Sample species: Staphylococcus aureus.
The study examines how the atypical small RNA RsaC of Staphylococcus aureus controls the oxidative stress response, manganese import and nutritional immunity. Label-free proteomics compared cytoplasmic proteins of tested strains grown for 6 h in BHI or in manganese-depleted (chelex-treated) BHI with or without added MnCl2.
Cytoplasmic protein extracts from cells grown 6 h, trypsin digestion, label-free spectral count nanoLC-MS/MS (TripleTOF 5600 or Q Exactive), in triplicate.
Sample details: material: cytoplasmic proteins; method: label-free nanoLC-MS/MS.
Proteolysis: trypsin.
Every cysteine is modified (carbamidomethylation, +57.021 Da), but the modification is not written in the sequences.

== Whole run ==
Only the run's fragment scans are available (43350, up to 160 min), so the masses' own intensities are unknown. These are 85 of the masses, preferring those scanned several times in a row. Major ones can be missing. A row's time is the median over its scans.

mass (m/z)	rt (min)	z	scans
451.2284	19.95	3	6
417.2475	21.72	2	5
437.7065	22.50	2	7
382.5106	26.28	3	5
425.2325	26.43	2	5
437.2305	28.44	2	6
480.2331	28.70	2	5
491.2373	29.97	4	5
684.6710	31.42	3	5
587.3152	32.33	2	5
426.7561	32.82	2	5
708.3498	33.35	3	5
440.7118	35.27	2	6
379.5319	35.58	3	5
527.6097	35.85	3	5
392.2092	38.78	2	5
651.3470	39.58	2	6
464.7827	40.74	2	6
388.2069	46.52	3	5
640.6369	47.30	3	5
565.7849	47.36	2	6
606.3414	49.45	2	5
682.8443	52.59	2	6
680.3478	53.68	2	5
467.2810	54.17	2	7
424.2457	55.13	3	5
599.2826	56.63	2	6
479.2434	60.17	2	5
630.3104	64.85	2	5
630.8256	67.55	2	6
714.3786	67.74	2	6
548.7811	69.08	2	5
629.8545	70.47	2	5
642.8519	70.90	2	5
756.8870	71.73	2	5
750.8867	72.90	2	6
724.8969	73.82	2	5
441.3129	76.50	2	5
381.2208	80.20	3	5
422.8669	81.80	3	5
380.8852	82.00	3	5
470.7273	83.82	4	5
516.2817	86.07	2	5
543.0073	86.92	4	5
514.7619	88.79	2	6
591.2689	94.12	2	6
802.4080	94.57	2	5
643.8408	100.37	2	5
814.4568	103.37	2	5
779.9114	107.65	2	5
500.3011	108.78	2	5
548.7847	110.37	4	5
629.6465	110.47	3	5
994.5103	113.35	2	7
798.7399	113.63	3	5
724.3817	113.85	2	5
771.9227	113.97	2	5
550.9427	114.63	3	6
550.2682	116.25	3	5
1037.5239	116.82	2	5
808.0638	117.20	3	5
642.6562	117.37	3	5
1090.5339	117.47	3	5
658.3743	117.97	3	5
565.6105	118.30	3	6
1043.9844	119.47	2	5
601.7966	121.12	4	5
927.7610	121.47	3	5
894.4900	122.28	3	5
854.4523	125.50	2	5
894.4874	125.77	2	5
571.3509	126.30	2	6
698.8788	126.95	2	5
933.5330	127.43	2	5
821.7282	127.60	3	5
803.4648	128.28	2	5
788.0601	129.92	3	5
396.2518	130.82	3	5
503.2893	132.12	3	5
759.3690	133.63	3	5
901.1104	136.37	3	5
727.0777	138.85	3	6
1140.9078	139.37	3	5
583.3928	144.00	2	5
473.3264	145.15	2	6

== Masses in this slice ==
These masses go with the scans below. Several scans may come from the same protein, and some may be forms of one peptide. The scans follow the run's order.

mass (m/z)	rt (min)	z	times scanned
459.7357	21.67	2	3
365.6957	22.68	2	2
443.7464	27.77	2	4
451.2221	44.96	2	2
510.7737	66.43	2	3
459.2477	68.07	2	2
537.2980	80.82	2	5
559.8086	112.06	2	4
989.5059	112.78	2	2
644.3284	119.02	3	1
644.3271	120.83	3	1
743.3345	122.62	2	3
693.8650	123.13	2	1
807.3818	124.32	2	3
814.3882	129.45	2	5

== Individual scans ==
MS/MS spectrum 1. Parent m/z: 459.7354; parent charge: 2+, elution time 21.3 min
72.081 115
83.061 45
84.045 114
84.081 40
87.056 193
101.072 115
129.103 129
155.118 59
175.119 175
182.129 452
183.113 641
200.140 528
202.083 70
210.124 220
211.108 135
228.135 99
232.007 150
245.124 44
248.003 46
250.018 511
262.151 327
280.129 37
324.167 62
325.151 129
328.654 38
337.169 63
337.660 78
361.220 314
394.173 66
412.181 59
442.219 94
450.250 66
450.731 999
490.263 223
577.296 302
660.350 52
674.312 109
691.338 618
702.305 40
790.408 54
What each peak is: y1 +R at 175.119, y2 +S at 262.151, y3 +V at 361.220, y4 +E at 490.263, y5 +S at 577.296, y6 +N at 691.338, y7 +V at 790.408, b2 +QV at 228.135, y2-NH3 at 245.124, y6-NH3 at 674.312, y6-H2O²⁺ at 337.169, y6-NH3²⁺ at 337.660, b2-H2O at 210.124, b2-NH3 at 211.108, b3-H2O at 324.167, b3-NH3 at 325.151, b4-NH3 at 412.181, a1 at 101.072, a2 at 200.140, prec-H2O²⁺ at 450.731, internal-NS at 202.083, immonium V at 72.081, immonium E-H2O at 84.045, immonium N at 87.056
First choice: QVNSEVSR [0.99]
Source protein: Pyridoxal 5'-phosphate synthase subunit PdxS (pdxS, P60797)

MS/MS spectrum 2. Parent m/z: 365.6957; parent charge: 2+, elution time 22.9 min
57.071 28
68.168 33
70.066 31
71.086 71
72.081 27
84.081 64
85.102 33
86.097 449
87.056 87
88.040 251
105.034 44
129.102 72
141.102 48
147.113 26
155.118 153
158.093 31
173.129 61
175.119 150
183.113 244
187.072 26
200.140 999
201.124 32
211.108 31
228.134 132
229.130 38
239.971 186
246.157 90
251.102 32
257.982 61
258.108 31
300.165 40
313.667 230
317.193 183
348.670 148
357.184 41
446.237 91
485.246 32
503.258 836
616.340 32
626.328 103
What each peak is: y1 +R at 175.119, y2 +A at 246.157, y3 +A at 317.193, y4 +E at 446.237, y5 +G at 503.258, y6 +L at 616.340, b2 +NL at 228.134, y1-NH3 at 158.093, y2-NH3 at 229.130, y3-NH3 at 300.165, y5-H2O at 485.246, b2-NH3 at 211.108, a1 at 87.056, a2 at 200.140, prec-NH3²⁺ at 357.184, internal-GE at 187.072, internal-GEA at 258.108, immonium L/I at 86.097
First choice: NLGEAAR [0.99]
Source protein: Pyridoxal 5'-phosphate synthase subunit PdxS (pdxS, P60797)

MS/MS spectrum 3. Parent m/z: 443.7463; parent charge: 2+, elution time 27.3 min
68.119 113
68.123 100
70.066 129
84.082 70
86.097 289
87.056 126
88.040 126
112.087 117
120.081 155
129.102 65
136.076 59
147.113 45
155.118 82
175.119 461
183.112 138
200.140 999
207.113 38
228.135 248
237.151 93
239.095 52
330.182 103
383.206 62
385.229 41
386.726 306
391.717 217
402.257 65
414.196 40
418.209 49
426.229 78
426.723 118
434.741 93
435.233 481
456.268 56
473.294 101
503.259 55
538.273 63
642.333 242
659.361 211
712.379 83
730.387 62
Relative to scan 2, the neutral mass is about 156.10 Da heavier. Shared peaks include that scan's b2 and y1. Moved by the same mass: that scan's y2 to 402.257 (y3 here), y3 to 473.294 (y4 here), y5 to 659.361 (y6 here).
What each peak is: y1 +R at 175.119, y3 +AR at 402.257, y4 +A at 473.294, y4²⁺ at 237.151, y6 +GE at 659.361, y6²⁺ at 330.182, y7²⁺ +L at 386.726, b2 +NL at 228.135, b4 +GE at 414.196, b7 +AAR at 712.379, y3-NH3 at 385.229, y4-NH3 at 456.268, y6-NH3 at 642.333, a1 at 87.056, a2 at 200.140, prec-H2O²⁺ at 434.741, prec-NH3²⁺ at 435.233, immonium L/I at 86.097, immonium R-NH3 at 112.087
First choice: NLGEAARR [0.99]
Source protein: Pyridoxal 5'-phosphate synthase subunit PdxS (pdxS, P60797)

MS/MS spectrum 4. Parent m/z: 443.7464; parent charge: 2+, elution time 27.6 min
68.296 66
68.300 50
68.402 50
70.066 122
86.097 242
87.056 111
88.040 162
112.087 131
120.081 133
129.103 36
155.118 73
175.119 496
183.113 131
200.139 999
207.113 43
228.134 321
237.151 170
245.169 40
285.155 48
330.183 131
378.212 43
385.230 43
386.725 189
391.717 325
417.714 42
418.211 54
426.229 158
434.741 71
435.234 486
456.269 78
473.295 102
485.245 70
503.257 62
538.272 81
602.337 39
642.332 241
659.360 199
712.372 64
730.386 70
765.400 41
Same precursor as scan 3 and at about the same time. The peaks in common include scan 3's b2, b7, y1, y4, y4²⁺, y6, y6²⁺ and y7²⁺.
What each peak is: y1 +R at 175.119, y4 +AAR at 473.295, y4²⁺ at 237.151, y5 +E at 602.337, y6 +G at 659.360, y6²⁺ at 330.183, y7²⁺ +L at 386.725, b2 +NL at 228.134, b3 +G at 285.155, b7 at 712.372, y3-NH3 at 385.230, y4-NH3 at 456.269, y6-NH3 at 642.332, y7-NH3²⁺ at 378.212, a1 at 87.056, a2 at 200.139, prec-H2O²⁺ at 434.741, prec-NH3²⁺ at 435.234, immonium L/I at 86.097, immonium R-NH3 at 112.087
First choice: NLGEAARR [0.99]
Source protein: Pyridoxal 5'-phosphate synthase subunit PdxS (pdxS, P60797)

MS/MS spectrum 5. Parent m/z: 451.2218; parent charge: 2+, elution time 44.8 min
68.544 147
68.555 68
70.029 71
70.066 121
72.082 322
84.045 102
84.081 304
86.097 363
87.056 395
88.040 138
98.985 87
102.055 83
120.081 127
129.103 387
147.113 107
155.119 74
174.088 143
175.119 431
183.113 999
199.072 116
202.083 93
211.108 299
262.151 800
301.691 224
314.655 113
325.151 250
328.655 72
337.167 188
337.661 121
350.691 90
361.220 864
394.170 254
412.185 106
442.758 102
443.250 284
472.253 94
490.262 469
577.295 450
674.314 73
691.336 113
Compared with scan 1, the neutral mass is about 17.03 Da lighter. The peaks in common include that scan's y1, y2, y3, y4, y5 and y6. Moved by the same mass: that scan's b2 to 211.108.
What each peak is: y1 +R at 175.119, y2 +S at 262.151, y3 +V at 361.220, y4 +E at 490.262, y5 +S at 577.295, y6 +N at 691.336, b2 +(pyro)-QV at 211.108, b3 +N at 325.151, b4 +S at 412.185, y4-H2O at 472.253, y6-NH3 at 674.314, y6-H2O²⁺ at 337.167, y6-NH3²⁺ at 337.661, b4-H2O at 394.170, a1 at 84.045, a2 at 183.113, internal-NS-CO at 174.088, internal-NS at 202.083, immonium V at 72.082, immonium N at 87.056, immonium E at 102.055
First choice: (pyro)-QVNSEVSR [0.99]
Source protein: Pyridoxal 5'-phosphate synthase subunit PdxS (pdxS, P60797)

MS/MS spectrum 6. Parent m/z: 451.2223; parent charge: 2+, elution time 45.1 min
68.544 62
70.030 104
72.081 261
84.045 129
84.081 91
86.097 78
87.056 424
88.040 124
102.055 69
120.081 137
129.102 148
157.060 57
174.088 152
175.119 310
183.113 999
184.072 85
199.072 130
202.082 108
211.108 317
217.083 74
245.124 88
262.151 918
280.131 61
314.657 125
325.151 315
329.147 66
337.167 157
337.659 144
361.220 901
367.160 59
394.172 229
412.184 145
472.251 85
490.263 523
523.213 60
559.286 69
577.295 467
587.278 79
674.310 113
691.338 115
The same precursor as scan 5 and at about the same time. Recurring here: scan 5's b3, b4, y1, y2, y3, y4, y5 and y6.
What each peak is: y1 +R at 175.119, y2 +S at 262.151, y3 +V at 361.220, y4 +E at 490.263, y5 +S at 577.295, y6 +N at 691.338, b2 +(pyro)-QV at 211.108, b3 +N at 325.151, b4 +S at 412.184, y2-NH3 at 245.124, y4-H2O at 472.251, y5-H2O at 559.286, y6-NH3 at 674.310, y6-H2O²⁺ at 337.167, y6-NH3²⁺ at 337.659, b4-H2O at 394.172, b5-H2O at 523.213, a1 at 84.045, a2 at 183.113, internal-NS-CO at 174.088, internal-NS-H2O at 184.072, internal-SE-H2O at 199.072, internal-NS at 202.082, internal-SE at 217.083, immonium V at 72.081, immonium N at 87.056, immonium E at 102.055
First choice: (pyro)-QVNSEVSR [0.99]
Source protein: Pyridoxal 5'-phosphate synthase subunit PdxS (pdxS, P60797)

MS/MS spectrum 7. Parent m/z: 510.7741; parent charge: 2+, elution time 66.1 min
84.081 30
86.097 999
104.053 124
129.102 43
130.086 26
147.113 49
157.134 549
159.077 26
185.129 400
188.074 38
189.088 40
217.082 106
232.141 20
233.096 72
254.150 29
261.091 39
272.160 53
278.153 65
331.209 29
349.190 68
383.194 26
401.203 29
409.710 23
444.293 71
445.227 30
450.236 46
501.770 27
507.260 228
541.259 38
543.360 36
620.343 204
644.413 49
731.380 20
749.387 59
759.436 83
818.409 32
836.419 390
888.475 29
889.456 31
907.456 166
What each peak is: y1 +K at 147.113, y2 +M at 278.153, y3 +A at 349.190, y4 +T at 450.236, y5 +G at 507.260, y6 +L at 620.343, y7 +E at 749.387, y8 +S at 836.419, y9 +A at 907.456, b2 +LA at 185.129, b3 +S at 272.160, b4 +E at 401.203, y1-H2O at 129.102, y1-NH3 at 130.086, y7-H2O at 731.380, y8-H2O at 818.409, y8-H2O²⁺ at 409.710, y9-H2O²⁺ at 445.227, b3-H2O at 254.150, b4-H2O at 383.194, a2 at 157.134, prec-H2O²⁺ at 501.770, internal-AS at 159.077, internal-SE-CO at 189.088, internal-SE at 217.082, immonium K-NH3 at 84.081, immonium L/I at 86.097, immonium M at 104.053
First choice: LASELGTAMK [0.99]
Source protein: Pyridoxal 5'-phosphate synthase subunit PdxS (pdxS, P60797)

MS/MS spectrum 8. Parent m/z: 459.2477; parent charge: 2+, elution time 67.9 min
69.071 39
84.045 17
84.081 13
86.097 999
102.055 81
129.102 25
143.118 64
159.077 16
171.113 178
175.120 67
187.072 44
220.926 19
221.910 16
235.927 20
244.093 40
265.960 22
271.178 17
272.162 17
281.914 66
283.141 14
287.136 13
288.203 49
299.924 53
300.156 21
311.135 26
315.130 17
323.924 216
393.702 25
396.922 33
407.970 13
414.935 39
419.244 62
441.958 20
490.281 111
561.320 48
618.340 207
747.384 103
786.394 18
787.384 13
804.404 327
What each peak is: y1 +R at 175.120, y2 +L at 288.203, y3 +M at 419.244, y4 +A at 490.281, y5 +A at 561.320, y6 +G at 618.340, y7 +E at 747.384, y8 +G at 804.404, b2 +IG at 171.113, b3 +E at 300.156, y2-NH3 at 271.178, y8-H2O at 786.394, y8-NH3 at 787.384, y8-H2O²⁺ at 393.702, a2 at 143.118, a3 at 272.162, internal-GE-CO at 159.077, internal-GE at 187.072, internal-GEG at 244.093, internal-GEGA at 315.130, immonium E-H2O at 84.045, immonium L/I at 86.097, immonium E at 102.055
First choice: IGEGAAMLR [0.99]
Source protein: Pyridoxal 5'-phosphate synthase subunit PdxS (pdxS, P60797)

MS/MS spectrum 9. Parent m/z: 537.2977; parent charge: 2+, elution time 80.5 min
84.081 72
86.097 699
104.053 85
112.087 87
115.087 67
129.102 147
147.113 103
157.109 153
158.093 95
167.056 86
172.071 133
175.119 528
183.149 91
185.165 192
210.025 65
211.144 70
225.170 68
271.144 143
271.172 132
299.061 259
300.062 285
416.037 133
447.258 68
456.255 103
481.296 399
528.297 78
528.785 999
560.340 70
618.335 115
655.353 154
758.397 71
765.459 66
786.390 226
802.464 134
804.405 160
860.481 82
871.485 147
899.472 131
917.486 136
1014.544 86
Relative to scan 8, this peptide measures about 156.10 Da heavier. Recurring here: scan 8's y1, y6 and y8. Moved by the same mass: scan 8's b3 to 456.255 (b4 here).
What each peak is: y1 +R at 175.119, y6 at 618.335, y8 +GE at 804.405, y9 +I at 917.486, b4 at 456.255, b7 +GAA at 655.353, b8 +M at 786.390, b9 +L at 899.472, y1-H2O at 157.109, y1-NH3 at 158.093, y2-NH3 at 271.172, a8 at 758.397, a9 at 871.485, prec-H2O²⁺ at 528.297, prec-NH3²⁺ at 528.785, immonium L/I at 86.097, immonium M at 104.053, immonium R-NH3 at 112.087
First choice: RIGEGAAMLR [0.99]
Source protein: Pyridoxal 5'-phosphate synthase subunit PdxS (pdxS, P60797)

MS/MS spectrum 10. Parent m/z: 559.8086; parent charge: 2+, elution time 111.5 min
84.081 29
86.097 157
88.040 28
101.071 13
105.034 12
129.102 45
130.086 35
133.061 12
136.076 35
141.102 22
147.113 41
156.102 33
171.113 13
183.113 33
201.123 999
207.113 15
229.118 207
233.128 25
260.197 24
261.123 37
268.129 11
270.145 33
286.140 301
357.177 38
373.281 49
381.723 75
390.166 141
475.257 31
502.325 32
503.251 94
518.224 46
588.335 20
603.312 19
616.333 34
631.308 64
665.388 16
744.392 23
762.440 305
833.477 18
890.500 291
What each peak is: y1 +K at 147.113, y2 +L at 260.197, y3 +I at 373.281, y4 +E at 502.325, y5 +Y at 665.388, y6 +P at 762.440, y6²⁺ at 381.723, y7 +A at 833.477, y8 +G at 890.500, b2 +DI at 229.118, b3 +G at 286.140, b4 +A at 357.177, y1-H2O at 129.102, y1-NH3 at 130.086, b3-H2O at 268.129, a1 at 88.040, a2 at 201.123, internal-IG at 171.113, internal-PY-CO at 233.128, internal-PY at 261.123, internal-PYE at 390.166, internal-PYEI at 503.251, internal-PYEIL at 616.333, immonium K-NH3 at 84.081, immonium L/I at 86.097, immonium Y at 136.076
First choice: DIGAPYEILK [0.99]
Source protein: Pyridoxal 5'-phosphate synthase subunit PdxS (pdxS, P60797)

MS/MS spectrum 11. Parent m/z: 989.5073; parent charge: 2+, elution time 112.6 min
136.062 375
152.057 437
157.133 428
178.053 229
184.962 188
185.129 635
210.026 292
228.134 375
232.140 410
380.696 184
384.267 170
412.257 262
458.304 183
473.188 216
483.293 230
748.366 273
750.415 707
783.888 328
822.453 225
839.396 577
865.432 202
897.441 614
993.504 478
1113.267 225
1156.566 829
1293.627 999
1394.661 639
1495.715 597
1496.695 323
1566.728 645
What each peak is: y2 +GR at 232.140, y4 +LI at 458.304, y6 +YE at 750.415, y7 +D at 865.432, y8 +Q at 993.504, y9 +Y at 1156.566, y10 +H at 1293.627, y11 +T at 1394.661, y12 +T at 1495.715, y12²⁺ at 748.366, y13²⁺ +A at 783.888, y15²⁺ +VQ at 897.441, b2 +AI at 185.129, b4 +VQ at 412.257, b5 +A at 483.293, b8 +TTH at 822.453, y14-NH3²⁺ at 839.396, a2 at 157.133, internal-VQ at 228.134
First choice: AIVQATTHYQDYELIGR [0.99]
Source protein: Pyridoxal 5'-phosphate synthase subunit PdxS (pdxS, P60797)

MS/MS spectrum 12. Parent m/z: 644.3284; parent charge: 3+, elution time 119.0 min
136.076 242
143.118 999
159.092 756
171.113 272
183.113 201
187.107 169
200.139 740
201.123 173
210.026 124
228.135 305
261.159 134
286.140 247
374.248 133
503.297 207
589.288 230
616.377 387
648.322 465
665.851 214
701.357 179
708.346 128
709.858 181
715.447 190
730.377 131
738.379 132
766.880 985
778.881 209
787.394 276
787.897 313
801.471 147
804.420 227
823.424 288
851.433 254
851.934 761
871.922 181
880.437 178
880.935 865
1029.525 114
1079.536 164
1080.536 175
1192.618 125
What each peak is: y9²⁺ at 589.288, y11²⁺ +QL at 709.858, y12²⁺ +N at 766.880, y13²⁺ +I at 823.424, y14²⁺ +D at 880.935, b2 +GL at 171.113, b3 +D at 286.140, y5-H2O at 701.357, y14-H2O²⁺ at 871.922, a2 at 143.118
First choice: GLDINQLSLEERMQER [0.75] or GLDINQISLEERMQER [0.10]
Mass alone cannot separate the I and L versions.
Source protein: Pyridoxal 5'-phosphate synthase subunit PdxS (pdxS, P60797)

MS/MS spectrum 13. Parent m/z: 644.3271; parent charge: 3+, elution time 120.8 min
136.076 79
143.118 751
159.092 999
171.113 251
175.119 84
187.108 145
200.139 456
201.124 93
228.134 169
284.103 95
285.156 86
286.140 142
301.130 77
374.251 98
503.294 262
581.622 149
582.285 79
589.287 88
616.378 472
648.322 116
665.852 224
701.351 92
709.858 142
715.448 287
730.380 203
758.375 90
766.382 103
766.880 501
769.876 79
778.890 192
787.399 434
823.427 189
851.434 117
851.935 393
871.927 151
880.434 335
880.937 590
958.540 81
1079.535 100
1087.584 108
What each peak is: y1 +R at 175.119, y9²⁺ at 589.287, y11²⁺ +QL at 709.858, y12²⁺ +N at 766.880, y13²⁺ +I at 823.427, y14²⁺ +D at 880.937, b2 +GL at 171.113, b3 +D at 286.140, y5-H2O at 701.351, y12-NH3²⁺ at 758.375, y14-H2O²⁺ at 871.927, a2 at 143.118
First choice: GLDINQLSLEERMQER [0.75] or GLDINQISLEERMQER [0.10]
Mass alone cannot separate the I and L versions.
Source protein: Pyridoxal 5'-phosphate synthase subunit PdxS (pdxS, P60797)
Another precursor seems to contribute: GLWNEDKENEVIERAK, charge 3, m/z 644.00; its peaks: y3 at 374.251, y4 at 503.294, y5 at 616.378, y6 at 715.448, y8 at 958.540, y9 at 1087.584

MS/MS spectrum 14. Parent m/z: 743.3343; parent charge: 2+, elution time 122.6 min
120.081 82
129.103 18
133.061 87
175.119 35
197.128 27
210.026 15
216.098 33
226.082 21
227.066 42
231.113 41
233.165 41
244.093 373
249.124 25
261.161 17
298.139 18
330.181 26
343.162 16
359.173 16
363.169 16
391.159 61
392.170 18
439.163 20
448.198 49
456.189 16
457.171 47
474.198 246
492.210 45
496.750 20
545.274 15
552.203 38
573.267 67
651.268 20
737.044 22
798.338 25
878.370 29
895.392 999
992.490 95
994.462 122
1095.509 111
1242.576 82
What each peak is: y1 +R at 175.119, y3 +GC at 392.170, y4 +C at 552.203, y5 +V at 651.268, y6 +F at 798.338, y7 +P at 895.392, y7²⁺ at 448.198, y8 +V at 994.462, y9 +T at 1095.509, y10 +F at 1242.576, b2 +DQ at 244.093, b3 +F at 391.159, b4 +T at 492.210, y7-NH3 at 878.370, b2-H2O at 226.082, b2-NH3 at 227.066, b4-H2O at 474.198, b5-H2O at 573.267, a2 at 216.098, a3 at 363.169, internal-VP at 197.128, internal-FT-H2O at 231.113, internal-FT at 249.124, immonium F at 120.081
First choice: DQFTVPFVCGCR [0.99]
Source protein: Pyridoxal 5'-phosphate synthase subunit PdxS (pdxS, P60797)

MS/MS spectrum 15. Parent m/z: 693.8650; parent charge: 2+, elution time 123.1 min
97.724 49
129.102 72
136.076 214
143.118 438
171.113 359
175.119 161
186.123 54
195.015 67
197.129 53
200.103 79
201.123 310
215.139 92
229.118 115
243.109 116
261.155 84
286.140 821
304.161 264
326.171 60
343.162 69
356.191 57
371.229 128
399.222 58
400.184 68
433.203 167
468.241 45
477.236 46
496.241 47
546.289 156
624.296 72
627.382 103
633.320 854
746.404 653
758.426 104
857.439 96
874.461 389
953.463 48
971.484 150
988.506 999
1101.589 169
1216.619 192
What each peak is: y1 +R at 175.119, y2 +E at 304.161, y3 +E at 433.203, y4 +L at 546.289, y5 +S at 633.320, y6 +L at 746.404, y7 +Q at 874.461, y8 +N at 988.506, y9 +I at 1101.589, y10 +D at 1216.619, b2 +GL at 171.113, b3 +D at 286.140, b4 +I at 399.222, y7-NH3 at 857.439, y8-NH3 at 971.484, b5-NH3 at 496.241, b6-NH3 at 624.296, a2 at 143.118, a4 at 371.229, internal-LS at 201.123, internal-LD at 229.118, internal-NQ at 243.109, internal-DIN at 343.162, internal-INQ at 356.191
First choice: GLDINQLSLEER [0.85] or GLDINQISLEER [0.15]
Mass alone cannot separate the I and L versions.
Source protein: Pyridoxal 5'-phosphate synthase subunit PdxS (pdxS, P60797)

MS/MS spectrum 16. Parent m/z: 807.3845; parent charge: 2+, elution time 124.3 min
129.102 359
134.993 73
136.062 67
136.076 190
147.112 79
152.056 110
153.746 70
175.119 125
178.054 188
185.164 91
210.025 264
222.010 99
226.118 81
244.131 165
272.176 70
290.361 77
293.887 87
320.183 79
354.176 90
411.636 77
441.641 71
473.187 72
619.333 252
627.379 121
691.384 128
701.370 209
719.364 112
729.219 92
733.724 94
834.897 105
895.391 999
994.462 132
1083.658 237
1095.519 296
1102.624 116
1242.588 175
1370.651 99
Against scan 14, this peptide measures about 128.10 Da heavier. The peaks in common include scan 14's y1, y7, y8, y9 and y10.
What each peak is: y1 +R at 175.119, y7 at 895.391, y8 +V at 994.462, y9 +T at 1095.519, y10 +F at 1242.588, y11 +Q at 1370.651, b2 +KD at 244.131, b6 at 719.364, b2-H2O at 226.118, b3-H2O at 354.176, b6-H2O at 701.370, a6 at 691.384
First choice: KDQFTVPFVCGCR [0.99]
Source protein: Pyridoxal 5'-phosphate synthase subunit PdxS (pdxS, P60797)

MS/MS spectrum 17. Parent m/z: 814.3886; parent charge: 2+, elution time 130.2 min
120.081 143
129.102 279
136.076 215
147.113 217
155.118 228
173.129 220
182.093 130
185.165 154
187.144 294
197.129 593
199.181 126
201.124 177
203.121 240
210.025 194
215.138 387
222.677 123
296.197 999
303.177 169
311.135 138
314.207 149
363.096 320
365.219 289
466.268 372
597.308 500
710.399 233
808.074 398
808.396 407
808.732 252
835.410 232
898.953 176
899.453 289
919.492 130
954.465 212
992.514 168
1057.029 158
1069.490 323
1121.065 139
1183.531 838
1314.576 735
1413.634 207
What each peak is: y1 +K at 147.113, y3 +FA at 365.219, y4 +T at 466.268, y5 +M at 597.308, y6 +I at 710.399, y8 +DE at 954.465, y9 +D at 1069.490, y10 +N at 1183.531, y11 +M at 1314.576, y12 +V at 1413.634, b2 +LT at 215.138, b3 +V at 314.207, y1-H2O at 129.102, y2-NH3 at 201.124, b2-H2O at 197.129, b3-H2O at 296.197, a2 at 187.144, immonium F at 120.081
First choice: LTVMNDDEIMTFAK [0.99]
Source protein: Pyridoxal 5'-phosphate synthase subunit PdxS (pdxS, P60797)

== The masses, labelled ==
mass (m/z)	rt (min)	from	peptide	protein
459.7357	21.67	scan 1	QVNSEVSR	pdxS
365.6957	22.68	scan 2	NLGEAAR	pdxS
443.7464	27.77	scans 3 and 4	NLGEAARR	pdxS
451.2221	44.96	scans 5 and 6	(pyro)-QVNSEVSR	pdxS
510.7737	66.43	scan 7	LASELGTAMK	pdxS
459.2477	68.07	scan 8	IGEGAAMLR	pdxS
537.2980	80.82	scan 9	RIGEGAAMLR	pdxS
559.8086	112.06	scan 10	DIGAPYEILK	pdxS
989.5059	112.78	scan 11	AIVQATTHYQDYELIGR	pdxS
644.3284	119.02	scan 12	GLDINQLSLEERMQER (I or L uncertain)	pdxS
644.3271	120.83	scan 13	GLDINQLSLEERMQER (I or L uncertain)	pdxS
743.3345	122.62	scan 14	DQFTVPFVCGCR	pdxS
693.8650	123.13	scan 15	GLDINQLSLEER	pdxS
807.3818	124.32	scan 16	KDQFTVPFVCGCR	pdxS
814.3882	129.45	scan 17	LTVMNDDEIMTFAK	pdxS

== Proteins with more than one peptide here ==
- Scans 1, 2, 3, 4, 5, 6, 7, 8, 9, 10, 11, 12, 13, 14, 15, 16 and 17: 13 peptides of Pyridoxal 5'-phosphate synthase subunit PdxS (pdxS, P60797). These scans cover residues 119-148, 167-198 and 251-293 of its 295 residues.